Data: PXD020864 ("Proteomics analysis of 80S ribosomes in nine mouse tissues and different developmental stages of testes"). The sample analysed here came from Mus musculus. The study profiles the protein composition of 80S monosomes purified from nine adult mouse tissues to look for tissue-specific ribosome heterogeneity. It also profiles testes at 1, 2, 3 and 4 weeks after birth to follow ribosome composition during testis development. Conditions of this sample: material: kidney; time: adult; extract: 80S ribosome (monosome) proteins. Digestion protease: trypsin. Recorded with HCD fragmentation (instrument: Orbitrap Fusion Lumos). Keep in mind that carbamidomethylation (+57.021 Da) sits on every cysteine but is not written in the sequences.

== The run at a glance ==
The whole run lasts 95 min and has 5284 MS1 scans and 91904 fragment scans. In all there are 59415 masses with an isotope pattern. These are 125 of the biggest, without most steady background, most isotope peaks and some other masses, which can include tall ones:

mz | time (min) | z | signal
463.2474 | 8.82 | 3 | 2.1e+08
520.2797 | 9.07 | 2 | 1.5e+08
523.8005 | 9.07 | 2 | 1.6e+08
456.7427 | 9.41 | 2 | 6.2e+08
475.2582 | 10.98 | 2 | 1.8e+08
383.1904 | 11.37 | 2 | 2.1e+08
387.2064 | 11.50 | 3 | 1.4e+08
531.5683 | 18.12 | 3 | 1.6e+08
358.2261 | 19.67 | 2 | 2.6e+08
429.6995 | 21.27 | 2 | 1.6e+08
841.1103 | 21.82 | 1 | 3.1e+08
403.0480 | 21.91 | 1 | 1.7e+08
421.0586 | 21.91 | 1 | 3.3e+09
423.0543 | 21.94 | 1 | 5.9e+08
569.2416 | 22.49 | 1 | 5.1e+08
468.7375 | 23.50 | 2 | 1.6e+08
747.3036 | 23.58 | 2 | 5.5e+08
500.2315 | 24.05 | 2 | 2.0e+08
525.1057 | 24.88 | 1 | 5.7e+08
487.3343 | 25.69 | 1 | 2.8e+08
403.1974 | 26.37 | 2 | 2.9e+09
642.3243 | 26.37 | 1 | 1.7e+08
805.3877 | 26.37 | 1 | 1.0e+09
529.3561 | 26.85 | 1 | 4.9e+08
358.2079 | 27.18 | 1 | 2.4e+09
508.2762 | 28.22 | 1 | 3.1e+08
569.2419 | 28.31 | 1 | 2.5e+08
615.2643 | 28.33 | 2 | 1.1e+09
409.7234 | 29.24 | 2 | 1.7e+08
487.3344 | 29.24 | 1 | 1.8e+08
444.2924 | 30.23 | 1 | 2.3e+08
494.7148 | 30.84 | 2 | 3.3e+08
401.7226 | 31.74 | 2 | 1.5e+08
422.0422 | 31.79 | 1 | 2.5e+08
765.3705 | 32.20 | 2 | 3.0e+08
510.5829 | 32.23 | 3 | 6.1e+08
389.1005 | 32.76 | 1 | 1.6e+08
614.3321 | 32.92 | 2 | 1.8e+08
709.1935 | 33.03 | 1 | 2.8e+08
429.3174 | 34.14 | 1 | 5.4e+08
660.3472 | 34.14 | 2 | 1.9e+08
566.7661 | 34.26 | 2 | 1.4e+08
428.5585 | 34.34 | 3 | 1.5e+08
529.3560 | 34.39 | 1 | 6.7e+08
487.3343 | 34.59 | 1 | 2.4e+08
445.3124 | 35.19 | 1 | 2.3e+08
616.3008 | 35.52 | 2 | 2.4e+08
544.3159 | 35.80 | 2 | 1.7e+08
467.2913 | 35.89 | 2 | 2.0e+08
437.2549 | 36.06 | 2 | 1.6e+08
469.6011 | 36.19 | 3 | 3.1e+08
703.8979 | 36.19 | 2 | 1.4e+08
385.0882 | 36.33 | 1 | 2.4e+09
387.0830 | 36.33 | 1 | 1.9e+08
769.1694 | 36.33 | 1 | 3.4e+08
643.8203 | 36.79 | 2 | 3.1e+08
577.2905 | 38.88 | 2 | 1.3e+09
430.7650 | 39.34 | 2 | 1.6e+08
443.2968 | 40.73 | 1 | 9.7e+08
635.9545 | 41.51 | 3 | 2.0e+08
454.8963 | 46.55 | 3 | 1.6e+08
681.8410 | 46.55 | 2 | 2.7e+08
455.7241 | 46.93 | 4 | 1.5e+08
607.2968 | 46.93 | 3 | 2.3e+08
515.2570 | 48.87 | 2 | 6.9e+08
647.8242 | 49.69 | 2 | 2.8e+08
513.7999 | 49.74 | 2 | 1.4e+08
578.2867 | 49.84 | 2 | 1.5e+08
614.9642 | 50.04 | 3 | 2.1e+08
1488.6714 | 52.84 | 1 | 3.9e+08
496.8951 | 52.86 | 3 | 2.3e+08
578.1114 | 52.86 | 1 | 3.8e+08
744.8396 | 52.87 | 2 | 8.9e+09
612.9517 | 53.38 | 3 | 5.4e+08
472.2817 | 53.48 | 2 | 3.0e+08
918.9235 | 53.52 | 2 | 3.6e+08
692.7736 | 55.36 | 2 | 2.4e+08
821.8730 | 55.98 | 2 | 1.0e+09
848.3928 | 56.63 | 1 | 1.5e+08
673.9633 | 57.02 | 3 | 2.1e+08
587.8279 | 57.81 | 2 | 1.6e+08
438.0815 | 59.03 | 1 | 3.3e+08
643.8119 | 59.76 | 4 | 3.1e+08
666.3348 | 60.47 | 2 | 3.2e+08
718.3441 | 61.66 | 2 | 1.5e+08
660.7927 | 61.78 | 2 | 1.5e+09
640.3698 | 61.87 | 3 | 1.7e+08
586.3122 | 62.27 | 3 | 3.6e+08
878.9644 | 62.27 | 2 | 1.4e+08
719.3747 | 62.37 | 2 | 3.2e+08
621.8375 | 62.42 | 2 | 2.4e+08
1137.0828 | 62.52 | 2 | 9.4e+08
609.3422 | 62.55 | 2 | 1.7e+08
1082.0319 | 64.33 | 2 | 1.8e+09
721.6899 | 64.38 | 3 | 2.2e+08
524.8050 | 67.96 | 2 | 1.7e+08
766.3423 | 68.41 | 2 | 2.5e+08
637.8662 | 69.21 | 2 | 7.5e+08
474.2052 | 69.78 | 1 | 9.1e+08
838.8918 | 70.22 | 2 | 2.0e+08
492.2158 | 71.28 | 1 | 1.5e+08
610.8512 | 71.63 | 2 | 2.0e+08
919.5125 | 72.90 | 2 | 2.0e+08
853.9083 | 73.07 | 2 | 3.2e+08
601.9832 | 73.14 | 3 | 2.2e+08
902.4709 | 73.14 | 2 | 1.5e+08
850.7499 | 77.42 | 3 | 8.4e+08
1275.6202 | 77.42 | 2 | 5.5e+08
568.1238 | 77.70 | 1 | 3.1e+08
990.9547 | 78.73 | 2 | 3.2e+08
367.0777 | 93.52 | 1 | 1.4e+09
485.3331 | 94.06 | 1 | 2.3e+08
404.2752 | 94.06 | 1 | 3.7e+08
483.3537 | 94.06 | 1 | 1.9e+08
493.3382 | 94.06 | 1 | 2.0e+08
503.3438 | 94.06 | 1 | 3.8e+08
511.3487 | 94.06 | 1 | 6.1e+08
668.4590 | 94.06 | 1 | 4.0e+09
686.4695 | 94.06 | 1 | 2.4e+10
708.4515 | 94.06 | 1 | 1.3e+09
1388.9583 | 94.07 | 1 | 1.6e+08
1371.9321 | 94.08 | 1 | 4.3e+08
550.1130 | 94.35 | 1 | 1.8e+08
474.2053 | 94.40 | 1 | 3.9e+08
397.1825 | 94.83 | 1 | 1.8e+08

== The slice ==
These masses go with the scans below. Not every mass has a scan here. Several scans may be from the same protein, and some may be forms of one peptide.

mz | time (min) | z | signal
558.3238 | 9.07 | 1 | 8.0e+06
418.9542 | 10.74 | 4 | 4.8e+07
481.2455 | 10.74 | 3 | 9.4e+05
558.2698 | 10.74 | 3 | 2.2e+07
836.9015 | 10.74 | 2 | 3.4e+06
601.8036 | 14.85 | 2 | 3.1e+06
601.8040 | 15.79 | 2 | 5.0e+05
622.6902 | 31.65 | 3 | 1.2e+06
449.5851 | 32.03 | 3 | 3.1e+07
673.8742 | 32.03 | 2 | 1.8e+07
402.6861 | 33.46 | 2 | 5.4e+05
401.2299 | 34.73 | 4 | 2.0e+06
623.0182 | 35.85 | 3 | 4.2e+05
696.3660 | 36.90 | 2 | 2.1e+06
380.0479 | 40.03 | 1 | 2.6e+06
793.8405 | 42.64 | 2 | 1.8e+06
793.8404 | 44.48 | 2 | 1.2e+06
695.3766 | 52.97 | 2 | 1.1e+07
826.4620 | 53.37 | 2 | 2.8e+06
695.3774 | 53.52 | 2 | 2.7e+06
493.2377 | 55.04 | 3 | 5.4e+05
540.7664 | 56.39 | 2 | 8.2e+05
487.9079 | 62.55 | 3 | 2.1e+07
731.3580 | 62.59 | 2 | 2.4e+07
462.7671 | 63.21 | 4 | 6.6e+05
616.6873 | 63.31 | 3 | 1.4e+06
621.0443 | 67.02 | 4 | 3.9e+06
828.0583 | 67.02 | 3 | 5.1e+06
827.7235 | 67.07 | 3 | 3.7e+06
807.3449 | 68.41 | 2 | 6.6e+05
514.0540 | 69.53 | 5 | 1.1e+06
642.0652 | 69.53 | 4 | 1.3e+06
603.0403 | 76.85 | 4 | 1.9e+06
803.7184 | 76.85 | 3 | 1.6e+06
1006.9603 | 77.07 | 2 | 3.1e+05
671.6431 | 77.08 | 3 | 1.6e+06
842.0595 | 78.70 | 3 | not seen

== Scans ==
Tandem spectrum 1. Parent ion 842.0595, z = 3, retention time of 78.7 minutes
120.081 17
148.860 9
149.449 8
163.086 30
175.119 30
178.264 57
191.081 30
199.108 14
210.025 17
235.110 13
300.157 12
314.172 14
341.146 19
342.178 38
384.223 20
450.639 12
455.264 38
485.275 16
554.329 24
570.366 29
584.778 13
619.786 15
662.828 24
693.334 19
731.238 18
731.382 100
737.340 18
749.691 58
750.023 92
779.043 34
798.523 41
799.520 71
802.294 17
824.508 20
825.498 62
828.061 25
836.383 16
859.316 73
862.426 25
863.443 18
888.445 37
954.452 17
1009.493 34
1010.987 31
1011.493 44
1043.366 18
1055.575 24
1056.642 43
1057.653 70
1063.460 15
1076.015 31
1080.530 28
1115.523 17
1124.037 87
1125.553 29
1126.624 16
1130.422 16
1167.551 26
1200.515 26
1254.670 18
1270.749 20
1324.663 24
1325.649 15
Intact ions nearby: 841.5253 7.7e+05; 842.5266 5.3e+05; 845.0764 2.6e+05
Ion assignments:
* 731.382 = y7
* 750.023 = y20+++ 13C
* 1124.037 = y20++
* 749.691 = y20+++
* 1011.493 = y18++ 13C
* 888.445 = y16++
* 1009.493 = y9
* 1010.987 = y18++
* 175.119 = y1
* 191.081 = b1
* 163.086 = a1
* 1080.530 = y10
* 1167.551 = y21++
* 1200.515 = b10
* 862.426 = y8
* 662.828 = y12++
* 1324.663 = y12
* 341.146 = PEN internal
* 1115.523 = y20-NH3++
* 120.081 = Imm-F
* 836.383 = prec-NH3+++
* 1063.460 = b9
Best candidate: [Carbamyl]-FSPENMTGRHPFAFMPFSAGPR (confidence 90%)

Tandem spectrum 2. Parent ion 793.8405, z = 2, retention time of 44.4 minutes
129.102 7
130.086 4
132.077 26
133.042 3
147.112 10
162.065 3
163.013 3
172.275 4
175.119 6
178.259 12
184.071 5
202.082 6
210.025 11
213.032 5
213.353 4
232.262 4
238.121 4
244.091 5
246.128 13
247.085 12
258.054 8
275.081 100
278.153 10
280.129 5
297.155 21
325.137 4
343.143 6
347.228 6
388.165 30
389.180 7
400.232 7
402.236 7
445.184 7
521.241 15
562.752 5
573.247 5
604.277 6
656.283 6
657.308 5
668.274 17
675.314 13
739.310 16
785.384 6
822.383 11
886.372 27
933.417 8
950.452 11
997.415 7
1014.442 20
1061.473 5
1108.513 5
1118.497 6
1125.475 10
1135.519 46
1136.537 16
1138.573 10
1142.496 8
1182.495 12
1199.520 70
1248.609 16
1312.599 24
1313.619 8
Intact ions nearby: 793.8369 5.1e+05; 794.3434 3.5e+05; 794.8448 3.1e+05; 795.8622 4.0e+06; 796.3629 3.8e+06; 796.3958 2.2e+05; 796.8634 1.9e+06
Ion assignments:
* 275.081 = b2
* 1199.520 = y10
* 1135.519 = y10-CH4SO
* 388.165 = b3
* 886.372 = y7
* 1312.599 = y11
* 1014.442 = y8
* 668.274 = y5
* 739.310 = y6
* 1248.609 = y11-CH4SO
* 521.241 = y4
* 675.314 = y6-CH4SO
* 247.085 = a2
* 1182.495 = y10-NH3
* 822.383 = y7-CH4SO
* 147.112 = y1
* 1125.475 = y9-NH3
* 278.153 = y2
* 258.054 = b2-NH3
* 1142.496 = y9
* 997.415 = y8-NH3
* 129.102 = y1-H2O
* 445.184 = b4
* 389.180 = y3-H2O
* 604.277 = y5-CH4SO
* 562.752 = y9-H2O++
* 573.247 = b5
* 244.091 = NE internal
* 130.086 = y1-NH3
* 133.042 = Imm-C(cam)
Best candidate: NCIGQQFAM[Oxidation]NEMK (confidence 99%)

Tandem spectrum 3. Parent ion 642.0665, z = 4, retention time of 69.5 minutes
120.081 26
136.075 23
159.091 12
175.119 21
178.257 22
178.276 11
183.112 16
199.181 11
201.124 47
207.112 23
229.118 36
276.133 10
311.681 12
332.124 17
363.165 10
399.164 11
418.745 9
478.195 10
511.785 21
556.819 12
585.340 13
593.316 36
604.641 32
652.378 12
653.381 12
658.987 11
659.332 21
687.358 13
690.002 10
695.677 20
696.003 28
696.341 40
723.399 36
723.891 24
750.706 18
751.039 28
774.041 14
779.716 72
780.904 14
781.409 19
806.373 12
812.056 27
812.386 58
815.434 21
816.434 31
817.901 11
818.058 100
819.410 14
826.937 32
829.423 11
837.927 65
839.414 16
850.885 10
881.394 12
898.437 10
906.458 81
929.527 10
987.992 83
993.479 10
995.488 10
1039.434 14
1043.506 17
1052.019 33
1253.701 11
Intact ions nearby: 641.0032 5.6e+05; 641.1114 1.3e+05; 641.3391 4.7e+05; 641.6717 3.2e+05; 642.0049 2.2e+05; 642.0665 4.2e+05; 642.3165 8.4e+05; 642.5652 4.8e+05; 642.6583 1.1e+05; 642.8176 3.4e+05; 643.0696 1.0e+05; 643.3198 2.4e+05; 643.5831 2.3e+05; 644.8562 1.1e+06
Ion assignments:
* 818.058 = y19+++
* 987.992 = y15++
* 906.458 = y14++
* 779.716 = y18+++
* 837.927 = y13++
* 201.124 = a2
* 229.118 = b2
* 593.316 = y9++
* 723.399 = y6
* 1052.019 = y16++
* 604.641 = y14+++
* 751.039 = y17+++ 13C
* 120.081 = Imm-F
* 136.075 = Imm-Y
* 511.785 = y8++
* 175.119 = y1
* 781.409 = y12++ 13C
* 750.706 = y17+++
* 1043.506 = y16-NH3++
* 780.904 = y12++
* 311.681 = y5++
* 159.091 = Imm-W
* 829.423 = y13-NH3++
* 658.987 = y15+++
* 363.165 = SFQ internal
* 478.195 = DSFQ internal
* 276.133 = FQ internal
* 418.745 = y7++
Best candidate: IDSFQYHNDFIYWLTPHGRR (confidence 99%)

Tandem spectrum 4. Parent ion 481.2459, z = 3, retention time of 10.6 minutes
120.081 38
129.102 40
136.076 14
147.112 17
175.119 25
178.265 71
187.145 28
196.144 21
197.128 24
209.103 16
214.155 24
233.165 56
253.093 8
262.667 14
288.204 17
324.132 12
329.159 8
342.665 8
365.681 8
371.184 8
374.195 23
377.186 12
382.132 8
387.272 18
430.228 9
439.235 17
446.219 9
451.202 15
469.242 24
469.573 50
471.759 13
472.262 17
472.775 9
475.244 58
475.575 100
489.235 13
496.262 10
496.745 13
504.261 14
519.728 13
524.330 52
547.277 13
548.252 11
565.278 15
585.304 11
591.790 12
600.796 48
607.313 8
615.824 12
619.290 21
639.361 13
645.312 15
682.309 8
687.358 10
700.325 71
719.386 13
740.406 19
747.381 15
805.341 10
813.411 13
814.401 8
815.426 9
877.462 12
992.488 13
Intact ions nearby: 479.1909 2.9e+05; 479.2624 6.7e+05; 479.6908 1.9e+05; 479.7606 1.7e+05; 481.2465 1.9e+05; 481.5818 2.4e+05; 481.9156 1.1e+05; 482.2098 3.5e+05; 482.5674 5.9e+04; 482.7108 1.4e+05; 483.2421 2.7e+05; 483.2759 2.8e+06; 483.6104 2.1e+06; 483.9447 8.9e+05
Ion assignments:
* 475.575 = prec-NH3+++
* 475.244 = prec-H2O+++
* 524.330 = y4
* 600.796 = y10++
* 175.119 = y1
* 214.155 = a2
* 740.406 = y6
* 387.272 = y3
* 288.204 = y2
* 439.235 = y7++
* 565.278 = b5
* 262.667 = y4++
* 496.745 = y8++
* 639.361 = y5
* 519.728 = b9-NH3++
* 992.488 = y8
* 377.186 = y9+++
* 591.790 = y10-H2O++
* 324.132 = AHD internal
* 877.462 = y7
* 548.252 = b5-NH3
* 430.228 = y7-H2O++
* 342.665 = b6-H2O++
Best candidate: QIAHDHTDHVIR (confidence 99%)

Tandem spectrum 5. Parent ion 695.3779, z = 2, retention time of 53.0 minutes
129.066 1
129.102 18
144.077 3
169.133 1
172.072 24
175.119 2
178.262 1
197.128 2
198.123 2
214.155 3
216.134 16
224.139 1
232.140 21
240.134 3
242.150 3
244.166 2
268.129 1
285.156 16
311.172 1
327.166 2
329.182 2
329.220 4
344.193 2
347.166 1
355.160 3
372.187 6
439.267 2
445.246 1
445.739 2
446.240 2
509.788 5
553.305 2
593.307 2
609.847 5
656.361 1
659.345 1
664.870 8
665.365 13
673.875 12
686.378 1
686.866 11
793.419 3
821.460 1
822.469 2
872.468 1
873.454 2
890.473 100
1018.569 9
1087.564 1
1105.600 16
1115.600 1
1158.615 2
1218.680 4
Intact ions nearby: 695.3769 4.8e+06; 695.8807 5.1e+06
Ion assignments:
* 890.473 = y8
* 172.072 = b1
* 232.140 = y2
* 285.156 = b2
* 1105.600 = y10
* 216.134 = SK internal
* 686.866 = prec-NH3++
* 1018.569 = y9
* 372.187 = b3
* 509.788 = y9++
* 609.847 = y11++
* 1218.680 = y11
* 329.220 = LSK internal
* 793.419 = y7
* 144.077 = a1
* 355.160 = b3-NH3
* 593.307 = y5
* 446.240 = y4
* 445.739 = y8++
* 197.128 = PV internal
* 1158.615 = b10
* 175.119 = y1
* 553.305 = y10++
* 873.454 = y8-NH3
* 344.193 = a3
* 198.123 = SK-H2O internal
* 347.166 = y3
* 169.133 = PV-CO internal
* 872.468 = y8-H2O
* 268.129 = b2-NH3
* 686.378 = prec-H2O++
* 445.246 = PVTF internal
Best candidate: [Carbamyl]-QLSKPVTFVDGR (confidence 85%)

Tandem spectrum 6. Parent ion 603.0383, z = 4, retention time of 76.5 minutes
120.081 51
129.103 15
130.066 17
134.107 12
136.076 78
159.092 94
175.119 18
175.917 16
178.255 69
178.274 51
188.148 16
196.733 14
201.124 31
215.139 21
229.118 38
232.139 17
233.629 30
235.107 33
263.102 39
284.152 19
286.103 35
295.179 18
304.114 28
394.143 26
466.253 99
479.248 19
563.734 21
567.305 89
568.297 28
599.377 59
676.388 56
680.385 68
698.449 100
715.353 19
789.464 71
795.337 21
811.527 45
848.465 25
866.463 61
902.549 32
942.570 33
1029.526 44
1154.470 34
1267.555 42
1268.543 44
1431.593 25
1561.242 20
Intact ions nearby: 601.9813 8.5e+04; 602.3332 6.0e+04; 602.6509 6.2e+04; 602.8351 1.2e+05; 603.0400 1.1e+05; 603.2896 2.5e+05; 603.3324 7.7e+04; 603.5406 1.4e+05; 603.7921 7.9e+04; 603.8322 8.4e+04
Relative to scan 3, this peptide measures about 156.11 Da lighter. Recurring here: scan 3's b2 and y1. Moved by the same mass, divided by the ion's charge: that scan's y5++ to 233.629 (y4++ here).
Ion assignments:
* 466.253 = y4
* 159.092 = Imm-W
* 567.305 = y5
* 136.076 = Imm-Y
* 680.385 = y6
* 866.463 = y7
* 120.081 = Imm-F
* 1029.526 = y8
* 1267.555 = b10
* 263.102 = DF internal
* 229.118 = b2
* 235.107 = SF internal
* 201.124 = a2
* 233.629 = y4++
* 848.465 = y7-H2O
* 215.139 = LT internal
* 284.152 = y5++
* 175.119 = y1
* 232.139 = y2
Best candidate: IDSFQYHNDFIYWLTPHGR (confidence 99%)

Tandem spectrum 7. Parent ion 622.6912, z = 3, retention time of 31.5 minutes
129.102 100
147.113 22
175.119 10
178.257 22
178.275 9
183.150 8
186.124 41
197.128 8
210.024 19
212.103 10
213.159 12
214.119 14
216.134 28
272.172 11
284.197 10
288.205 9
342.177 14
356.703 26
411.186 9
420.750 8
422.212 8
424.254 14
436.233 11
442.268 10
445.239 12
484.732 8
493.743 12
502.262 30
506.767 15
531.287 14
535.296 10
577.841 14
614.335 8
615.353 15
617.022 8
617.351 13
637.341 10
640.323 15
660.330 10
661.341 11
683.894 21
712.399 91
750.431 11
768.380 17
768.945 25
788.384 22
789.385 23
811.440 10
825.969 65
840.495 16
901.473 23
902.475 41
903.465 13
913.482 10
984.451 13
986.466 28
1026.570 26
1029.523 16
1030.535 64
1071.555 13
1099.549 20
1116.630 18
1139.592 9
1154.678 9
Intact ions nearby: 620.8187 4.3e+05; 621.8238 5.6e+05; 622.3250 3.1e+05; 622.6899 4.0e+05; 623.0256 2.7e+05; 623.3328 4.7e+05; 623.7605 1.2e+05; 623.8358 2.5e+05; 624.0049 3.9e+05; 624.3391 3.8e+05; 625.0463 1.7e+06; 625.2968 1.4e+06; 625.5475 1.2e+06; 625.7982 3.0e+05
Ion assignments:
* 129.102 = y1-H2O
* 712.399 = y8
* 825.969 = y16++
* 186.124 = y2-H2O
* 502.262 = y6
* 216.134 = b2
* 356.703 = y8++
* 1026.570 = b9
* 768.945 = y15++
* 147.113 = y1
* 683.894 = y13++
* 1116.630 = y11
* 840.495 = y9
* 615.353 = y7
* 214.119 = y5-H2O++
* 577.841 = b10++
* 617.351 = b11-H2O++
* 445.239 = y5
* 750.431 = b7
* 913.482 = b8
* 637.341 = b6
* 212.103 = GPG internal
* 1154.678 = b10
* 422.212 = NGIH internal
* 617.022 = prec-NH3+++
* 420.750 = y9++
Best candidate: SKNGIHLYLKPLGPGSGK (confidence 99%)

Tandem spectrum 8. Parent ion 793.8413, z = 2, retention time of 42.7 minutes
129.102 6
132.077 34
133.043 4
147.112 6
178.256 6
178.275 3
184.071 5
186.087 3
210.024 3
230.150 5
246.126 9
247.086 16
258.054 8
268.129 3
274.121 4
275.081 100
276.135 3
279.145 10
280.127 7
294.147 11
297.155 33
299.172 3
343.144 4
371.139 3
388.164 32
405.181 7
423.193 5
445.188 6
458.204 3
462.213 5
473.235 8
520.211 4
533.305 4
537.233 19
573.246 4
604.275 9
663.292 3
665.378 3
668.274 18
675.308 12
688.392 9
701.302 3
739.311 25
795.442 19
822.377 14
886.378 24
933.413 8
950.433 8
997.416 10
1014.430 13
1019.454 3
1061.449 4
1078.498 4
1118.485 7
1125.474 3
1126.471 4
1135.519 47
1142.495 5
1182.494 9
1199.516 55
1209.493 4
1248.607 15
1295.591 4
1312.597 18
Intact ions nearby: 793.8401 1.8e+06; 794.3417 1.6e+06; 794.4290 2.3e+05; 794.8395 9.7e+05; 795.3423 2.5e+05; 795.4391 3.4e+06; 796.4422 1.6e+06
Same precursor as scan 2, but 2 min earlier. A modification may sit on another residue here, which would move the fragments between the two sites. Recurring here: scan 2's y1, y5, y6, y7, y8, y9, y10 and y11.
Ion assignments:
* 275.081 = b2
* 1199.516 = y10
* 1135.519 = y10-CH4SO
* 388.164 = b3
* 739.311 = y6
* 886.378 = y7
* 537.233 = y4
* 668.274 = y5
* 1312.597 = y11
* 247.086 = a2
* 1248.607 = y11-CH4SO
* 822.377 = y7-CH4SO
* 1014.430 = y8
* 675.308 = y6-CH4SO
* 294.147 = y2
* 997.416 = y8-NH3
* 246.126 = CI-CO internal
* 604.275 = y5-CH4SO
* 1182.494 = y10-NH3
* 258.054 = b2-NH3
* 473.235 = y4-CH4SO
* 950.433 = y8-CH4SO
* 405.181 = y3-H2O
* 147.112 = y1
* 129.102 = y1-H2O
* 445.188 = b4
* 230.150 = y2-CH4SO
* 423.193 = y3
* 1142.495 = y9
* 1078.498 = y9-CH4SO
* 133.043 = Imm-C(cam)
* 573.246 = b5
* 1126.471 = y9-NH3 13C
* 274.121 = CI internal
* 520.211 = y4-NH3
* 186.087 = GQ internal
* 701.302 = b6
* 1125.474 = y9-NH3
* 299.172 = IGQ internal
* 276.135 = y2-H2O
* 371.139 = b3-NH3
Best candidate: NCIGQQFAMNEM[Oxidation]K (confidence 99%)

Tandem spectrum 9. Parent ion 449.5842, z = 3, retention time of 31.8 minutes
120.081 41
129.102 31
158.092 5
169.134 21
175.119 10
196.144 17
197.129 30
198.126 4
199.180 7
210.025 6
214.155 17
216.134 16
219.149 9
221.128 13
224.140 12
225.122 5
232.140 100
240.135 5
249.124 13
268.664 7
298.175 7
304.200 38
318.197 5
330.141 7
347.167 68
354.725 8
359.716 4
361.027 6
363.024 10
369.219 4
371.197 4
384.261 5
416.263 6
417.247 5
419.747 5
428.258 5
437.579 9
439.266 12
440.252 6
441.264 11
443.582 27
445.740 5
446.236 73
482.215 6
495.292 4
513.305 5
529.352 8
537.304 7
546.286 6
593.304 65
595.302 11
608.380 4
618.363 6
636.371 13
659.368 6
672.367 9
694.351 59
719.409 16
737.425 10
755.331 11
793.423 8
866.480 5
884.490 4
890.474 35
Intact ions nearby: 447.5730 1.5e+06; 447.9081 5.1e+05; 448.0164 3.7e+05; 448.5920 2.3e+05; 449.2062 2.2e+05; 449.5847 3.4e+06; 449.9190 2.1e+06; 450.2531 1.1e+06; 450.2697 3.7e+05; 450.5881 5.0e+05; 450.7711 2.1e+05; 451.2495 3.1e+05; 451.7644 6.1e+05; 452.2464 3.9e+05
Compared with scan 5, this peptide measures about 43.01 Da lighter. Shared peaks include scan 5's y1, y2, y3, y4, y5, y7, y8 and y8++.
Ion assignments:
* 232.140 = y2
* 446.236 = y4
* 347.167 = y3
* 593.304 = y5
* 694.351 = y6
* 120.081 = Imm-F
* 890.474 = y8
* 197.129 = PV internal
* 443.582 = prec-H2O+++
* 169.134 = PV-CO internal
* 214.155 = a2
* 216.134 = SK internal
* 636.371 = b6-NH3
* 221.128 = TF-CO internal
* 249.124 = TF internal
* 439.266 = b4-H2O
* 224.140 = b2-H2O
* 175.119 = y1
* 737.425 = b7-NH3
* 793.423 = y7
* 268.664 = b5-H2O++
* 330.141 = y3-NH3
* 298.175 = PVT internal
* 537.304 = b5-NH3
* 440.252 = b4-NH3
* 445.740 = y8++
* 158.092 = y1-NH3
* 225.122 = b2-NH3
* 318.197 = b6-H2O++
* 884.490 = b8-NH3
Best candidate: QLSKPVTFVDGR (confidence 99%)

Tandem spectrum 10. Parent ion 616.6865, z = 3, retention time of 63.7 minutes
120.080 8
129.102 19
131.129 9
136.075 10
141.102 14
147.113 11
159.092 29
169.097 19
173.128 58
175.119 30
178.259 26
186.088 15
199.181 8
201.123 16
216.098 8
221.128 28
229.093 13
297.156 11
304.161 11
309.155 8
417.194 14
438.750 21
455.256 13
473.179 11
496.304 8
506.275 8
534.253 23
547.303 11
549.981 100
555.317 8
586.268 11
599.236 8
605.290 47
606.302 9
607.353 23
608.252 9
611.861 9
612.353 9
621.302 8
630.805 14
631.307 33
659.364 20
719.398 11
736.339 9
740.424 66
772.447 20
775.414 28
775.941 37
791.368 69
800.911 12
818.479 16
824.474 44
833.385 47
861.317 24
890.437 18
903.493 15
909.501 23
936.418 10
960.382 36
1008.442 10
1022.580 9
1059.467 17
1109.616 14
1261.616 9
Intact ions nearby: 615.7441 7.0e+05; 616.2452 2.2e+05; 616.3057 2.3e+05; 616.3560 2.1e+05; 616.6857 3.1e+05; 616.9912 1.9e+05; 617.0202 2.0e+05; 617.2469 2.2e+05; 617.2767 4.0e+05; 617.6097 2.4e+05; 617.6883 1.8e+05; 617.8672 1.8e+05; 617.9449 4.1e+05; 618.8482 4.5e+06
Ion assignments:
* 549.981 = y15+++
* 740.424 = y13++
* 173.128 = a2
* 824.474 = y15++
* 775.941 = y14++
* 175.119 = y1
* 909.501 = y7
* 772.447 = y6
* 659.364 = y5
* 201.123 = b2
* 1109.616 = y9
* 455.256 = y7++
* 136.075 = Imm-Y
* 611.861 = y10++
* 1022.580 = y8
* 216.098 = AGS internal
* 496.304 = y4
* 555.317 = y9++
Best candidate: SLPAGSLISLHIYALHR (confidence 99%)
Probable second peptide in the scan: GDHYLCDVVWATEER (3+, m/z 617.28): y2 304.161, b4 473.179, y4 534.253, y5 605.290, y6 791.368, b7 861.317, y7 890.437, b8 960.382

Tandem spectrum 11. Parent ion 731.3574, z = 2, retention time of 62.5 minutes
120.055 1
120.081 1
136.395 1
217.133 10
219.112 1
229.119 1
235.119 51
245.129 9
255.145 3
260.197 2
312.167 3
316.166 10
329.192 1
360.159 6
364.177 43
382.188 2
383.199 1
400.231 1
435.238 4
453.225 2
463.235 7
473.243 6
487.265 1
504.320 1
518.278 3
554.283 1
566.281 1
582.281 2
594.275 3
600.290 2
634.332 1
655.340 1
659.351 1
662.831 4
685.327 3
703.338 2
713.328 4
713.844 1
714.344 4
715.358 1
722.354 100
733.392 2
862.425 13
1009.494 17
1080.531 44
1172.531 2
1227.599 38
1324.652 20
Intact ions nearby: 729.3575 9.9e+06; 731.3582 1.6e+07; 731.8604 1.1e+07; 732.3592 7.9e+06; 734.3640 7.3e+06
Compared with scan 1, the neutral mass is about 1062.46 Da lighter. Recurring here: scan 1's y8, y9, y10, y12 and y12++.
Ion assignments:
* 722.354 = prec-H2O++
* 235.119 = b2
* 1080.531 = y10
* 364.177 = b3-H2O
* 1227.599 = y11
* 1324.652 = y12
* 1009.494 = y9
* 862.425 = y8
* 316.166 = PFA internal
* 217.133 = PF-CO internal
* 245.129 = PF internal
* 463.235 = PFAF internal
* 713.328 = b6-H2O
* 662.831 = y12++
* 312.167 = y3-NH3
* 255.145 = y2-NH3
* 594.275 = PFAFM internal
* 582.281 = b5-H2O
* 453.225 = b4
* 382.188 = b3
* 600.290 = b5
* 1172.531 = b11-H2O
* 219.112 = FA internal
* 400.231 = y4
* 120.081 = Imm-F
* 329.192 = y3
* 487.265 = y5
* 634.332 = y6
Best candidate: HPFAFMPFSAGPR (confidence 99%)

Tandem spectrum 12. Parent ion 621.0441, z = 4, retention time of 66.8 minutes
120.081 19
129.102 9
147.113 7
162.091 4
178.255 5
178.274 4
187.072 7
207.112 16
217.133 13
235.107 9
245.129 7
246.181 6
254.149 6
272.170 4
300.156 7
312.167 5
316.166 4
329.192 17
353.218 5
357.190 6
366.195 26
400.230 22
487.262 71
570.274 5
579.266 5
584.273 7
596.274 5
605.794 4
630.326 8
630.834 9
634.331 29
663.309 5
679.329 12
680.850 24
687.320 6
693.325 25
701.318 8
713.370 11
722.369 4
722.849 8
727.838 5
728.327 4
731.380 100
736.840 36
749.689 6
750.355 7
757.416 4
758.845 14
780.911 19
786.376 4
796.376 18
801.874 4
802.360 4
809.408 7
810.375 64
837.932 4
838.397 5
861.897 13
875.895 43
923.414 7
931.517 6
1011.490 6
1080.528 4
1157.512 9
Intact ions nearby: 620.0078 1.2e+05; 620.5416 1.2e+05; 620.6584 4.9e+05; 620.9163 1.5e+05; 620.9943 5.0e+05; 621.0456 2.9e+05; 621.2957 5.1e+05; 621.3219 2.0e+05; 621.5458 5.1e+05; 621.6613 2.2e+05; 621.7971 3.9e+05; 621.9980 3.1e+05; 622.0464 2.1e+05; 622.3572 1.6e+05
Against scan 1, this peptide measures about 43.01 Da lighter. Recurring here: scan 1's y7, y10 and y20+++. Moved by the same mass: that scan's b10 to 1157.512.
Ion assignments:
* 731.380 = y7
* 487.262 = y5
* 810.375 = b14++
* 875.895 = b15++
* 736.840 = b13++
* 634.331 = y6
* 366.195 = y7++
* 400.230 = y4
* 120.081 = Imm-F
* 329.192 = y3
* 207.112 = a2
* 217.133 = PF-CO internal
* 713.370 = y7-H2O
* 235.107 = b2
* 1157.512 = b10
* 701.318 = b12++
* 722.849 = y13-NH3++
* 809.408 = y14++
* 245.129 = PF internal
* 749.689 = y20+++
* 357.190 = y7-H2O++
* 727.838 = b13-H2O++
* 312.167 = y3-NH3
* 579.266 = b10++
* 605.794 = y11-NH3++
* 728.327 = b13-NH3++
* 316.166 = PFA internal
* 1080.528 = y10
* 272.170 = y2
Best candidate: FSPENMTGRHPFAFMPFSAGPR (confidence 99%)

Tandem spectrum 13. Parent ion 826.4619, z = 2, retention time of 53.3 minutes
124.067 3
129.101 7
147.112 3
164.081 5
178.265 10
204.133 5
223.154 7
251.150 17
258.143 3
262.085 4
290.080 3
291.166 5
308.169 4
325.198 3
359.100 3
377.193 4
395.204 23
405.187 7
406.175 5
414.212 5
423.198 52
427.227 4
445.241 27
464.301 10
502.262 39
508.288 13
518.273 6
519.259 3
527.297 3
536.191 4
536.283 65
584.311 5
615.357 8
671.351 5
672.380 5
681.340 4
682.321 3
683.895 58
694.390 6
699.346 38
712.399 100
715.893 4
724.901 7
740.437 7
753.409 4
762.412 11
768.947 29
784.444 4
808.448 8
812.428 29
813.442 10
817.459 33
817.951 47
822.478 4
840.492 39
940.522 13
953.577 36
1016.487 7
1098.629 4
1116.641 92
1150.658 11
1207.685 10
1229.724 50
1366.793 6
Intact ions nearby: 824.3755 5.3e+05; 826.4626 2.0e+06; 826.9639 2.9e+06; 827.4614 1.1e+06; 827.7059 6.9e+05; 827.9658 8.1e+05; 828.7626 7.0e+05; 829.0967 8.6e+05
Relative to scan 7, the neutral mass is about 214.14 Da lighter. Recurring here: that scan's y1, y5, y6, y8, y9, y11, y13++ and y15++. Moved by the same mass: that scan's b6 to 423.198 (b4 here), b7 to 536.283 (b5 here), b8 to 699.346 (b6 here), b9 to 812.428 (b7 here), b10 to 940.522 (b8 here).
Ion assignments:
* 712.399 = y8
* 1116.641 = y11
* 536.283 = b5
* 683.895 = y13++
* 423.198 = b4
* 1229.724 = y12
* 817.951 = prec-NH3++
* 840.492 = y9
* 502.262 = y6
* 699.346 = b6
* 953.577 = y10
* 817.459 = prec-H2O++
* 812.428 = b7
* 768.947 = y15++
* 445.241 = y5
* 395.204 = a4
* 251.150 = IH internal
* 940.522 = b8
* 508.288 = a5
* 1150.658 = b10
* 1207.685 = b11
* 223.154 = IH-CO internal
* 129.101 = y1-H2O
* 740.437 = y14++
* 724.901 = b14++
* 405.187 = b4-H2O
* 1366.793 = y13
* 518.273 = b5-H2O
* 694.390 = y8-H2O
* 406.175 = b4-NH3
* 204.133 = y2
* 671.351 = a6
* 414.212 = HLY internal
* 672.380 = b13-H2O++
* 291.166 = y3
* 308.169 = GIH internal
* 1098.629 = y11-H2O
* 681.340 = b6-H2O
* 753.409 = b15++
* 822.478 = y9-H2O
* 715.893 = b14-H2O++
* 427.227 = y5-H2O
* 527.297 = IHLY internal
* 519.259 = b5-NH3
* 258.143 = a3
* 682.321 = b6-NH3
* 147.112 = y1
Best candidate: N[Deamidated]GIHLYLKPLGPGSGK (confidence 99%)

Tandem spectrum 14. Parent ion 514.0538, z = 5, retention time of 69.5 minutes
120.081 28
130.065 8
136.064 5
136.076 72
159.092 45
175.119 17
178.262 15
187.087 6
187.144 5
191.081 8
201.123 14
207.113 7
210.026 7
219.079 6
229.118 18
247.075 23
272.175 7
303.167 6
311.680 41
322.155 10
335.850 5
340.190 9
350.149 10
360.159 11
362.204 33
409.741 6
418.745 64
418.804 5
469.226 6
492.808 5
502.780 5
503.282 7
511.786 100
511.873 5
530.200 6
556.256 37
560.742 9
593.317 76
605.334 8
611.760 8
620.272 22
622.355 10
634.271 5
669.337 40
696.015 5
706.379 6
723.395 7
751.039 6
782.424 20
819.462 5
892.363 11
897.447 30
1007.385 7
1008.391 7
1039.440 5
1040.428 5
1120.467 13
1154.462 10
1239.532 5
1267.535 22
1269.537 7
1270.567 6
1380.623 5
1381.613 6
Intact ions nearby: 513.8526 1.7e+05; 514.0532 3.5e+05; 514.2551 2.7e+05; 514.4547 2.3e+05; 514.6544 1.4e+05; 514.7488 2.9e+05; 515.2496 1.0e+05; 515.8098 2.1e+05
Ion assignments:
* 511.786 = y8++
* 593.317 = y9++
* 136.076 = Imm-Y
* 418.745 = y7++
* 159.092 = Imm-W
* 311.680 = y5++
* 362.204 = y6++
* 897.447 = y14-H2O++
* 120.081 = Imm-F
* 1267.535 = b10
* 229.118 = b2
* 175.119 = y1
* 201.123 = a2
* 1120.467 = b9
* 322.155 = YW-CO internal
* 622.355 = y5
* 350.149 = YW internal
* 560.742 = b9++
* 503.282 = y8-H2O++ 13C
* 723.395 = y6
* 409.741 = y7-H2O++
* 303.167 = y5-NH3++
* 706.379 = y6-NH3
* 530.200 = YHND internal
* 634.271 = b10++
* 502.780 = y8-H2O++
* 819.462 = y7-NH3
* 1380.623 = b11
Best candidate: IDSFQYHNDFIYWLTPHGRR isolated at M+1 (confidence 90%)

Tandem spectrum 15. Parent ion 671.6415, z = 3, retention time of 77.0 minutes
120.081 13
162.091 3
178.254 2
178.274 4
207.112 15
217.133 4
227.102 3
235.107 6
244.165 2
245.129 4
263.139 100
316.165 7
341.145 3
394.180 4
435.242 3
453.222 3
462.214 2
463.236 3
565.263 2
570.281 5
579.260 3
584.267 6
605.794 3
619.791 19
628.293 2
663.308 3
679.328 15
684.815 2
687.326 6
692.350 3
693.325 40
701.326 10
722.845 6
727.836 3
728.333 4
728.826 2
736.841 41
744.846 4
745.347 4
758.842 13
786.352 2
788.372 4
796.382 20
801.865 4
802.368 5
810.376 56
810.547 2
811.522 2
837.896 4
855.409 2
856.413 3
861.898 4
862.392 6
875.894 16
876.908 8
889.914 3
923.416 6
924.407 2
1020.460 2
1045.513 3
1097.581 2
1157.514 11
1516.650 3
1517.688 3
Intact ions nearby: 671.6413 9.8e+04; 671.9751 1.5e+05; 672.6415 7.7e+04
Relative to scan 12, the neutral mass is about 468.24 Da lighter. Shared peaks include scan 12's b2, b10, b10++, b12++, b13++, b14++ and b15++. Moved by the same mass: that scan's y7 to 263.139 (y2 here).
Ion assignments:
* 263.139 = y2
* 810.376 = b14++
* 736.841 = b13++
* 875.894 = b15++
* 207.112 = a2
* 120.081 = Imm-F
* 1157.514 = b10
* 701.326 = b12++
* 316.165 = PFA internal
* 235.107 = b2
* 802.368 = b14-NH3++ 13C
* 801.865 = b14-NH3++
* 728.333 = b13-NH3++
* 394.180 = y3
* 245.129 = y2-H2O
* 579.260 = b10++
* 463.236 = PFAF internal
* 227.102 = PE internal
* 889.914 = y15++
* 727.836 = b13-H2O++
* 341.145 = PEN internal
* 453.222 = HPFA internal
* 856.413 = y7
* 1020.460 = b9
Best candidate: FSPENMTGRHPFAFMPF (confidence 99%)

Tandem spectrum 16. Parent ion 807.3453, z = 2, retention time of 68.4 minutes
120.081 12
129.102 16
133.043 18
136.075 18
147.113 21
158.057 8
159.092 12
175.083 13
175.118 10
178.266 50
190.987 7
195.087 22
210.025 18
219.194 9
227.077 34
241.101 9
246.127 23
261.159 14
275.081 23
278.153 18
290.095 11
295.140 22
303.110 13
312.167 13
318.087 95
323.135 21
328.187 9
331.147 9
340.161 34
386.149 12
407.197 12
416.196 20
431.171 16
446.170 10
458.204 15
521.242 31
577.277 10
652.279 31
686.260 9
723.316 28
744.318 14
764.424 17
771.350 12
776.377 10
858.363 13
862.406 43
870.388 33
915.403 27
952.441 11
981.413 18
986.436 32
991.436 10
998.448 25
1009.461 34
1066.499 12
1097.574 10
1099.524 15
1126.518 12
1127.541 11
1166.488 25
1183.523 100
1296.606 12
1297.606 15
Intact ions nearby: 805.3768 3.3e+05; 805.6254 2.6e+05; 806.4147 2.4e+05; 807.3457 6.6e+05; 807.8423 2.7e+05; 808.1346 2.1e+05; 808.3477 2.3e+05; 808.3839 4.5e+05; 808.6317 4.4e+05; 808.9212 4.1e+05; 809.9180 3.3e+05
Against scan 2, the neutral mass is about 27.01 Da heavier. Shared peaks include that scan's y1, y2 and y4.
Ion assignments:
* 1183.523 = y10
* 318.087 = b2
* 870.388 = y7
* 521.242 = y4
* 652.279 = y5
* 723.316 = y6
* 1166.488 = y10-NH3
* 998.448 = y8
* 147.113 = y1
* 278.153 = y2
* 133.043 = Imm-C(cam)
* 981.413 = y8-NH3
* 129.102 = y1-H2O
* 431.171 = b3
* 1297.606 = y11 13C
* 744.318 = b6
* 120.081 = Imm-F
* 407.197 = y3
* 1296.606 = y11
* 290.095 = a2
* 446.170 = AMNE internal
* 331.147 = CIG internal
* 158.057 = b1
Best candidate: [Carbamyl]-NCIGQQFAMNEMK (confidence 90%)

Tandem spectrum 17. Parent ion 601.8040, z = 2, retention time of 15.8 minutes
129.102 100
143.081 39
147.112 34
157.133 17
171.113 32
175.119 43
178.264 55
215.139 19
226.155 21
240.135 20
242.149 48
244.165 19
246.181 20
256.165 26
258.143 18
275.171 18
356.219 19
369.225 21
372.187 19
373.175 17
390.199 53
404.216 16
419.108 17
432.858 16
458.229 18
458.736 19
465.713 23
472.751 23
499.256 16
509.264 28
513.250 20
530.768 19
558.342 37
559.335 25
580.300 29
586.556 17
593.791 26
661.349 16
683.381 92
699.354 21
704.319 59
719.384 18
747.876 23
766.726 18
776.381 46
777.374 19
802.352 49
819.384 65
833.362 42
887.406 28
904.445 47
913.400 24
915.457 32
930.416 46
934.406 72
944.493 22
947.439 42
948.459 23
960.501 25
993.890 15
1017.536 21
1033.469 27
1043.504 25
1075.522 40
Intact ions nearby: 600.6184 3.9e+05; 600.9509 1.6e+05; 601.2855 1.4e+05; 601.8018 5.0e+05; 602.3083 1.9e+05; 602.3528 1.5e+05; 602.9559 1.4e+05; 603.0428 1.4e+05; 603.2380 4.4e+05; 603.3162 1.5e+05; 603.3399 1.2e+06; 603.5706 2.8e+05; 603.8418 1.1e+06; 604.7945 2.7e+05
Ion assignments:
* 129.102 = y1-H2O
* 819.384 = y6
* 802.352 = y6-NH3
* 930.416 = y7-NH3
* 947.439 = y7
* 143.081 = b2
* 147.112 = y1
* 256.165 = b3
* 1043.504 = y8-NH3
* 465.713 = y7-NH3++
* 530.768 = y8++
* 275.171 = y2
* 258.143 = y2-NH3
* 404.216 = y3
Best candidate: AALQDEK[Carbamyl]EQK (confidence 85%)

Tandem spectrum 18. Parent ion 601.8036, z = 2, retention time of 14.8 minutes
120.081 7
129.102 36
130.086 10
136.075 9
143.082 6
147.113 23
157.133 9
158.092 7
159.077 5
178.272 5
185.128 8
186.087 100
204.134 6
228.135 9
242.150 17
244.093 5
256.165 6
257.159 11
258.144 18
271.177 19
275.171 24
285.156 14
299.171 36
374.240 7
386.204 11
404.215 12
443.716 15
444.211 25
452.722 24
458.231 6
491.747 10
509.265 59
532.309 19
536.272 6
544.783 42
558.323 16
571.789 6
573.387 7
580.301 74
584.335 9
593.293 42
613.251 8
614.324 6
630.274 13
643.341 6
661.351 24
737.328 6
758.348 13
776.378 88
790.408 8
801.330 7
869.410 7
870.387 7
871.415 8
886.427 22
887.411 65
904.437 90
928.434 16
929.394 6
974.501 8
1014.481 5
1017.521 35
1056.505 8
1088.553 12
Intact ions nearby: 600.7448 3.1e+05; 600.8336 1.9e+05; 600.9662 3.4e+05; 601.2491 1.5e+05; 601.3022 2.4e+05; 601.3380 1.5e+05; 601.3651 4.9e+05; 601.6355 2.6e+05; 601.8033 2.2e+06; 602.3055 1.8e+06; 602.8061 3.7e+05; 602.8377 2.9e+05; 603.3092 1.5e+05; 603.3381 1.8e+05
Same precursor as scan 17. A modification may sit on another residue here, which would move the fragments between the two sites. Shared peaks include that scan's y1, y2 and y3.
Ion assignments:
* 186.087 = b2
* 904.437 = y7
* 776.378 = y6
* 887.411 = y7-NH3
* 509.265 = y8++
* 544.783 = y9++
* 593.293 = prec-NH3++
* 129.102 = y1-H2O
* 299.171 = b3
* 1017.521 = y8
* 444.211 = y7-NH3++
* 661.351 = y5
* 275.171 = y2
* 452.722 = y7++
* 147.113 = y1
* 886.427 = y7-H2O
* 271.177 = a3
* 532.309 = y4
* 258.144 = y2-NH3
* 242.150 = LQ internal
* 928.434 = b8
* 443.716 = y7-H2O++
* 404.215 = y3
* 1088.553 = y9
* 386.204 = y3-H2O
* 257.159 = y2-H2O
* 130.086 = y1-NH3
* 157.133 = AL-CO internal
* 185.128 = AL internal
* 1056.505 = b9
* 158.092 = a2
* 536.272 = y9-NH3++
* 643.341 = y5-H2O
* 244.093 = QD internal
Best candidate: [Carbamyl]-AALQDEKEQK (confidence 90%)

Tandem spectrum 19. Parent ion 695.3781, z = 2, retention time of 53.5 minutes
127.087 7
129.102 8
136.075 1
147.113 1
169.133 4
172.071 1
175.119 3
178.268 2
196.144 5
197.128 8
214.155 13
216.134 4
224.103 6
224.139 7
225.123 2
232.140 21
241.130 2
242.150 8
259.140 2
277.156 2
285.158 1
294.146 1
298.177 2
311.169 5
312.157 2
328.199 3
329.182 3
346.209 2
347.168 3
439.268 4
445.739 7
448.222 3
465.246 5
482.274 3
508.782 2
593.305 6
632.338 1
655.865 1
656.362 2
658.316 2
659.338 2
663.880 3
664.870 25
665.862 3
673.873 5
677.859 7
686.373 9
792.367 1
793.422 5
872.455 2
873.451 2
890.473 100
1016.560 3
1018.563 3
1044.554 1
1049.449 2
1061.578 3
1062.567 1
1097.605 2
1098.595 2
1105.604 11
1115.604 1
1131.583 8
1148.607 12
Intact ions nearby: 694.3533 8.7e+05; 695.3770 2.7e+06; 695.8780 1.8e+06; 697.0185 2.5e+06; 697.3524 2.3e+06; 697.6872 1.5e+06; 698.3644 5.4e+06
The same precursor as scan 5. A modification may sit on another residue here, which would move the fragments between the two sites. The peaks in common include that scan's y1, y2, y3, y5, y7, y8 and y8++.
Ion assignments:
* 890.473 = y8
* 232.140 = y2
* 214.155 = a2
* 1148.607 = y10
* 686.373 = prec-H2O++
* 1131.583 = y10-NH3
* 197.128 = PV internal
* 242.150 = b2
* 224.139 = b2-H2O
* 445.739 = y8++
* 593.305 = y5
* 793.422 = y7
* 311.169 = b3-H2O
* 169.133 = PV-CO internal
* 347.168 = y3
* 1061.578 = y9
* 482.274 = b4-H2O
* 329.182 = b3
* 175.119 = y1
* 259.140 = SK[Carbamyl] internal
* 225.123 = b2-NH3
* 241.130 = SK[Carbamyl]-H2O internal
* 312.157 = b3-NH3
* 873.451 = y8-NH3
* 298.177 = PVT internal
* 659.338 = PVTFVD internal
* 1044.554 = y9-NH3
Best candidate: QLSK[Carbamyl]PVTFVDGR (confidence 90%)

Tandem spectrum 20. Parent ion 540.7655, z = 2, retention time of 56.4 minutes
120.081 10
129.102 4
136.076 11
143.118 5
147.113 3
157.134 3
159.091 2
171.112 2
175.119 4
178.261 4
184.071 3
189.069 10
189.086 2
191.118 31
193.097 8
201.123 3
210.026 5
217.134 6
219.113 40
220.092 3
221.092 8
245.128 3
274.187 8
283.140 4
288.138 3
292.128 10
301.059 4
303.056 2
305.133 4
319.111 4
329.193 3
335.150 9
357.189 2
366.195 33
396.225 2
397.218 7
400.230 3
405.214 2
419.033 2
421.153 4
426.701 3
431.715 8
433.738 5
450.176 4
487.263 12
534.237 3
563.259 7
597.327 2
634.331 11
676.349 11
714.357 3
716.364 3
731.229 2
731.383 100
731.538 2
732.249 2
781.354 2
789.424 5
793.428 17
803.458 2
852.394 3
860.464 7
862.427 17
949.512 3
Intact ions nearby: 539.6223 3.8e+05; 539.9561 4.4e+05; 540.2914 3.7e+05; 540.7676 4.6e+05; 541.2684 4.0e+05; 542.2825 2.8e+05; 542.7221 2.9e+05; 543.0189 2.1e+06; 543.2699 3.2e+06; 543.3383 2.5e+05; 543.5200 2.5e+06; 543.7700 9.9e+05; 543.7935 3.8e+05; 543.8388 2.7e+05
Compared with scan 11, this peptide measures about 381.18 Da lighter. Recurring here: that scan's y3, y4, y5, y6 and y8. Shifted by that mass: that scan's b5 to 219.113 (b2 here).
Ion assignments:
* 731.383 = y7
* 219.113 = b2
* 366.195 = y7++
* 191.118 = a2
* 862.427 = y8
* 487.263 = y5
* 634.331 = y6
* 120.081 = Imm-F
* 431.715 = y8++
* 217.134 = PF-CO internal
* 175.119 = y1
* 400.230 = y4
* 245.128 = PF internal
* 714.357 = y7-NH3
* 329.193 = y3
* 357.189 = y7-H2O++
Best candidate: AFMPFSAGPR (confidence 99%)

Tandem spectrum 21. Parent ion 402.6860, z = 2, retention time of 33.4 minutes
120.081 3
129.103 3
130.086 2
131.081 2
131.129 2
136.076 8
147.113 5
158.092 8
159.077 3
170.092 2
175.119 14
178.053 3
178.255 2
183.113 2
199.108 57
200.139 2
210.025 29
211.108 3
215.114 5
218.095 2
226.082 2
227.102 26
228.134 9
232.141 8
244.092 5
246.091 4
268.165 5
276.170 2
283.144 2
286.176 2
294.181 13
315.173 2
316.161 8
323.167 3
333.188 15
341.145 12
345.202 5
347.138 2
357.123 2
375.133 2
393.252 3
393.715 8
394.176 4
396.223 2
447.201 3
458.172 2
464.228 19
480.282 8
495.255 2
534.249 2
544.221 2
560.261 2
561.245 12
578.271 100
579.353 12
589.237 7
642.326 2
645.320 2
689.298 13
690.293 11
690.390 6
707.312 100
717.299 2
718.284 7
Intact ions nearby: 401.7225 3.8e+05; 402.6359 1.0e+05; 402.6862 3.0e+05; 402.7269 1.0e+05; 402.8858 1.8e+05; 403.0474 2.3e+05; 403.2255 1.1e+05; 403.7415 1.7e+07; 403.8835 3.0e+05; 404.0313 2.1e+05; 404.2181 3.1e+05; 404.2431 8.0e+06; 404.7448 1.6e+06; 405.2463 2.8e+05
Ion assignments:
* 578.271 = y5
* 707.312 = y6
* 199.108 = a2
* 227.102 = b2
* 464.228 = y4
* 333.188 = y3
* 175.119 = y1
* 689.298 = y6-H2O
* 561.245 = y5-NH3
* 341.145 = b3
* 690.293 = y6-NH3
* 158.092 = y1-NH3
* 232.141 = y2
* 316.161 = y3-NH3
* 215.114 = y2-NH3
* 244.092 = EN internal
* 246.091 = NM internal
* 394.176 = prec-NH3++
* 447.201 = y4-NH3
* 159.077 = TG internal
* 218.095 = NM-CO internal
* 131.081 = TG-CO internal
* 226.082 = EN-H2O internal
* 375.133 = ENM internal
* 347.138 = NMT internal
* 560.261 = y5-H2O
* 357.123 = ENM-H2O internal
Best candidate: PENMTGR (confidence 99%)

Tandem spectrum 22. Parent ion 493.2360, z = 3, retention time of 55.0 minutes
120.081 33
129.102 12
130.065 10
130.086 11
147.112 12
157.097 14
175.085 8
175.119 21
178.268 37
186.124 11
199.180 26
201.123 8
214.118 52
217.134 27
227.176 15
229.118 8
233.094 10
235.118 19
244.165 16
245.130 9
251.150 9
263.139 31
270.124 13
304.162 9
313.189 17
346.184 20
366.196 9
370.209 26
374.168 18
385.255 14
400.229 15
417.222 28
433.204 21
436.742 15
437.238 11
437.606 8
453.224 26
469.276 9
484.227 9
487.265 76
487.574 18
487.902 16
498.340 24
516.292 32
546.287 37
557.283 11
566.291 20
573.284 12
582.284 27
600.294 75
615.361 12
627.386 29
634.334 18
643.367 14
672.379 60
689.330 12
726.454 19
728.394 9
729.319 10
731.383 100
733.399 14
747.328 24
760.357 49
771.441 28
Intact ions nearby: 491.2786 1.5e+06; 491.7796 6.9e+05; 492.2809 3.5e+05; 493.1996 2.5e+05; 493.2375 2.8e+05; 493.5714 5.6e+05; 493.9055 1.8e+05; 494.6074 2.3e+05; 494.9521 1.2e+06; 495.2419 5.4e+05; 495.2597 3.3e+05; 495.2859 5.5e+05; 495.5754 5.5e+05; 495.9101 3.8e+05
Compared with scan 11, this peptide measures about 15.99 Da heavier. Shared peaks include scan 11's b2, b4, b5, y4, y5 and y6.
Ion assignments:
* 731.383 = y7
* 487.265 = y5
* 600.294 = b5
* 120.081 = Imm-F
* 582.284 = b5-H2O
* 453.224 = b4
* 747.328 = b6
* 175.119 = y1
* 235.118 = b2
* 374.168 = b6++
* 634.334 = y6
* 400.229 = y4
* 729.319 = b6-H2O
* 366.196 = y7++
Best candidate: HPFAFM[Oxidation]PFSAGPR (confidence 90%)

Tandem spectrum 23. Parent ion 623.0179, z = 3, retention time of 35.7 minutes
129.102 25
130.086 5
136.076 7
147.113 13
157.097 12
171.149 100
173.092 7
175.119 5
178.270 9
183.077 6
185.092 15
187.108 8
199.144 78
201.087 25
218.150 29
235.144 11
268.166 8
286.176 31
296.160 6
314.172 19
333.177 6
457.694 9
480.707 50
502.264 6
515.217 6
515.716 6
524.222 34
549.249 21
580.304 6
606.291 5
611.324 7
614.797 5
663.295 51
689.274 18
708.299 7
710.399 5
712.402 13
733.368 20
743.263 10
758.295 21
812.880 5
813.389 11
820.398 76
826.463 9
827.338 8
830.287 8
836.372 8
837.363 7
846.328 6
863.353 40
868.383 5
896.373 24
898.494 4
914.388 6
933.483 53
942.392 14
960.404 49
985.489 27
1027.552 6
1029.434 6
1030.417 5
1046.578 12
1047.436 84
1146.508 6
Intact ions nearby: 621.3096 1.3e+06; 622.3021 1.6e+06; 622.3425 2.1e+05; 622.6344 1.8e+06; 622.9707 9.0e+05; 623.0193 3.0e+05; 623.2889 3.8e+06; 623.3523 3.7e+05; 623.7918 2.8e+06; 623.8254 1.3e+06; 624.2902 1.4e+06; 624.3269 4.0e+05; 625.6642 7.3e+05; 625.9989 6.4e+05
Against scan 7, the neutral mass is about 0.98 Da heavier. Shared peaks include scan 7's y1, y6 and y8. Moved by the same mass, divided by the ion's charge: scan 7's b9 to 1027.552, y16++ to 826.463.
Ion assignments:
* 129.102 = y1-H2O
* 147.113 = y1
* 712.402 = y8
* 826.463 = y16++
* 187.108 = y2-NH3
* 136.076 = Imm-Y
* 1027.552 = b9
* 502.264 = y6
* 130.086 = y1-NH3
Best candidate: SKN[Deamidated]GIHLYLKPLGPGSGK (confidence 60%)

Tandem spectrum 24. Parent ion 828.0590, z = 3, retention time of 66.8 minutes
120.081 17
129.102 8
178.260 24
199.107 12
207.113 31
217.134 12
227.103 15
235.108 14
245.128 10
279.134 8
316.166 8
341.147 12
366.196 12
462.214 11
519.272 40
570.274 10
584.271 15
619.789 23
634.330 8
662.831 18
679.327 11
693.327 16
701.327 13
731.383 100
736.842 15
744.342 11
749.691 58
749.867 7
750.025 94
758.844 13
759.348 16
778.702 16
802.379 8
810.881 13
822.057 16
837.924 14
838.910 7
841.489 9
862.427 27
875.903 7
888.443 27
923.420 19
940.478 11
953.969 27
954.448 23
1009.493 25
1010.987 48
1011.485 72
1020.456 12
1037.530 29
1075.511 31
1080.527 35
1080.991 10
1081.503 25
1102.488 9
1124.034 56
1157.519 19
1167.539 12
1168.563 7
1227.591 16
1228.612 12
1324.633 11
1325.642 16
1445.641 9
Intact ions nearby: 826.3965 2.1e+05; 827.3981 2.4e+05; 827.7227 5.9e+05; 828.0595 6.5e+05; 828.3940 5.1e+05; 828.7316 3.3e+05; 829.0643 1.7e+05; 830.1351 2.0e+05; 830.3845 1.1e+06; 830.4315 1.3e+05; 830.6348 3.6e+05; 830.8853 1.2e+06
Ion assignments:
* 731.383 = y7
* 750.025 = y20+++ 13C
* 1011.485 = y18++ 13C
* 749.691 = y20+++
* 1124.034 = y20++
* 1010.987 = y18++
* 1080.527 = y10
* 207.113 = a2
* 1075.511 = y19++
* 862.427 = y8
* 953.969 = y17++
* 888.443 = y16++
* 1009.493 = y9
* 1157.519 = b10
* 662.831 = y12++
* 120.081 = Imm-F
* 1227.591 = y11
* 822.057 = prec-NH3+++
* 778.702 = y21+++
* 227.103 = PE internal
* 736.842 = b13++
* 837.924 = y15++
* 235.108 = b2
* 701.327 = b12++
* 1020.456 = b9
* 217.134 = PF-CO internal
* 341.147 = PEN internal
* 1167.539 = y21++
* 199.107 = PE-CO internal
* 366.196 = y7++
* 245.128 = PF internal
* 634.330 = y6
* 316.166 = PFA internal
* 875.903 = b15++
Best candidate: FSPENMTGRHPFAFMPFSAGPR isolated at M+1 (confidence 99%)

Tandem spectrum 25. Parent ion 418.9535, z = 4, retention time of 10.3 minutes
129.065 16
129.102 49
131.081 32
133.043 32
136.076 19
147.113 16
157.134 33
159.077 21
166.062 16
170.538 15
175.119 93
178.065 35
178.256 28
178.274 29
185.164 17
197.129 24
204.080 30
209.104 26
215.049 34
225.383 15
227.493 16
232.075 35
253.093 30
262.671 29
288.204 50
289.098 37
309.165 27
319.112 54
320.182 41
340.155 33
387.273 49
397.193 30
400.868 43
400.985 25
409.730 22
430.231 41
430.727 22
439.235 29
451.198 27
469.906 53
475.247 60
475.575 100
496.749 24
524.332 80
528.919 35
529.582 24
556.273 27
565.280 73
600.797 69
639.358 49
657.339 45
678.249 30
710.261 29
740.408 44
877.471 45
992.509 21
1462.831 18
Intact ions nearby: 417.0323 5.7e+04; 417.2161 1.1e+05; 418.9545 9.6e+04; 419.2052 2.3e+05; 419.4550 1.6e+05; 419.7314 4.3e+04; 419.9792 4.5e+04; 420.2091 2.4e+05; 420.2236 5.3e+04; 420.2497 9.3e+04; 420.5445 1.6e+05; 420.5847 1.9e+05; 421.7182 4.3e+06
Against scan 4, this peptide measures about 231.07 Da heavier. The two peak together, so the shorter may have broken off the longer in the ion source. The peaks in common include that scan's y4, y4++, y5, y6, y7, y7++, y8++ and y10++.
Ion assignments:
* 175.119 = y1
* 524.332 = y4
* 565.280 = y9++
* 600.797 = y10++
* 288.204 = y2
* 639.358 = y5
* 387.273 = y3
* 877.471 = y7
* 657.339 = y11++
* 740.408 = y6
* 400.868 = y10+++
* 320.182 = y5++
* 430.231 = y7-H2O++
* 289.098 = CQ internal
* 232.075 = b2
* 133.043 = Imm-C(cam)
* 204.080 = a2
* 253.093 = HD internal
* 262.671 = y4++
* 439.235 = y7++
* 556.273 = y9-H2O++
* 209.104 = AH internal
* 496.749 = y8++
* 430.727 = y7-NH3++
Best candidate: ACQIAHDHTDHVIR (confidence 99%)

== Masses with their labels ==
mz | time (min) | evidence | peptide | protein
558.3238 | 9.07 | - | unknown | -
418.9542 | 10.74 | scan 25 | ACQIAHDHTDHVIR | Cyp4b1
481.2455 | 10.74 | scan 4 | QIAHDHTDHVIR | Cyp4b1
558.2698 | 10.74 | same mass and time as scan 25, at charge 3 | ACQIAHDHTDHVIR | Cyp4b1
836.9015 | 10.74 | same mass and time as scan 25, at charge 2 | ACQIAHDHTDHVIR | Cyp4b1
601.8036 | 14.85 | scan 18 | [Carbamyl]-AALQDEKEQK | Cyp4b1
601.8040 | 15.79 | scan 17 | AALQDEK[Carbamyl]EQK | Cyp4b1
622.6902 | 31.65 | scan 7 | SKNGIHLYLKPLGPGSGK | Cyp4b1
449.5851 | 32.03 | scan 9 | QLSKPVTFVDGR | Cyp4b1
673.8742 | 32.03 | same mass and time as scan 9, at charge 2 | QLSKPVTFVDGR | Cyp4b1
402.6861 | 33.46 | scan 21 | PENMTGR | Cyp4b1
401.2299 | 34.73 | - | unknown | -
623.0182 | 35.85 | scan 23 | SKN[Deamidated]GIHLYLKPLGPGSGK (uncertain) | Cyp4b1, if the peptide is right
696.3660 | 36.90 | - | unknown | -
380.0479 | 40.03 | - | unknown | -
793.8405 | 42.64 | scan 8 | NCIGQQFAMNEM[Oxidation]K | Cyp4b1
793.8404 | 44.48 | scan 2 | NCIGQQFAM[Oxidation]NEMK | Cyp4b1
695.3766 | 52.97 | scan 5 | [Carbamyl]-QLSKPVTFVDGR | Cyp4b1
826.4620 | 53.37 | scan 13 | N[Deamidated]GIHLYLKPLGPGSGK | Cyp4b1
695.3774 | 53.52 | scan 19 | QLSK[Carbamyl]PVTFVDGR | Cyp4b1
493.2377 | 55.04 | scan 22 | HPFAFM[Oxidation]PFSAGPR | Cyp4b1
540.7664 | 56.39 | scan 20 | AFMPFSAGPR | Cyp4b1
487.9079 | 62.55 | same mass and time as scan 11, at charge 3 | HPFAFMPFSAGPR | Cyp4b1
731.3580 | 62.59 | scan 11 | HPFAFMPFSAGPR | Cyp4b1
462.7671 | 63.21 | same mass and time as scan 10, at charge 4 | SLPAGSLISLHIYALHR | Cyp4b1
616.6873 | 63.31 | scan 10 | SLPAGSLISLHIYALHR | Cyp4b1
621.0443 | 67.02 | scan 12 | FSPENMTGRHPFAFMPFSAGPR | Cyp4b1
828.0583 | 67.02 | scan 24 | FSPENMTGRHPFAFMPFSAGPR isolated at M+1 | Cyp4b1
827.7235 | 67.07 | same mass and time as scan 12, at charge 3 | FSPENMTGRHPFAFMPFSAGPR | Cyp4b1
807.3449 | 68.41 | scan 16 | [Carbamyl]-NCIGQQFAMNEMK | Cyp4b1
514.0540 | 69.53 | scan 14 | IDSFQYHNDFIYWLTPHGRR isolated at M+1 | Cyp4b1
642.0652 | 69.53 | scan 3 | IDSFQYHNDFIYWLTPHGRR | Cyp4b1
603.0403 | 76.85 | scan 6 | IDSFQYHNDFIYWLTPHGR | Cyp4b1
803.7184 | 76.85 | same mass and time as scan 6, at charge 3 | IDSFQYHNDFIYWLTPHGR | Cyp4b1
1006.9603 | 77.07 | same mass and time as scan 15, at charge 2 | FSPENMTGRHPFAFMPF | Cyp4b1
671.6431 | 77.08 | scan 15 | FSPENMTGRHPFAFMPF | Cyp4b1
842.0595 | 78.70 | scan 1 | [Carbamyl]-FSPENMTGRHPFAFMPFSAGPR | Cyp4b1

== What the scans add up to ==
- Scans 1, 2, 3, 4, 5, 6, 7, 8, 9, 10, 11, 12, 13, 14, 15, 16, 17, 18, 19, 20, 21, 22, 24 and 25: 15 peptides of Cytochrome P450 4B1 (Cyp4b1, Q64462). These scans cover residues 226-245, 249-262, 266-275, 386-414, 430-464 and 494-511 of its 511 residues. Scan 23 may belong here too.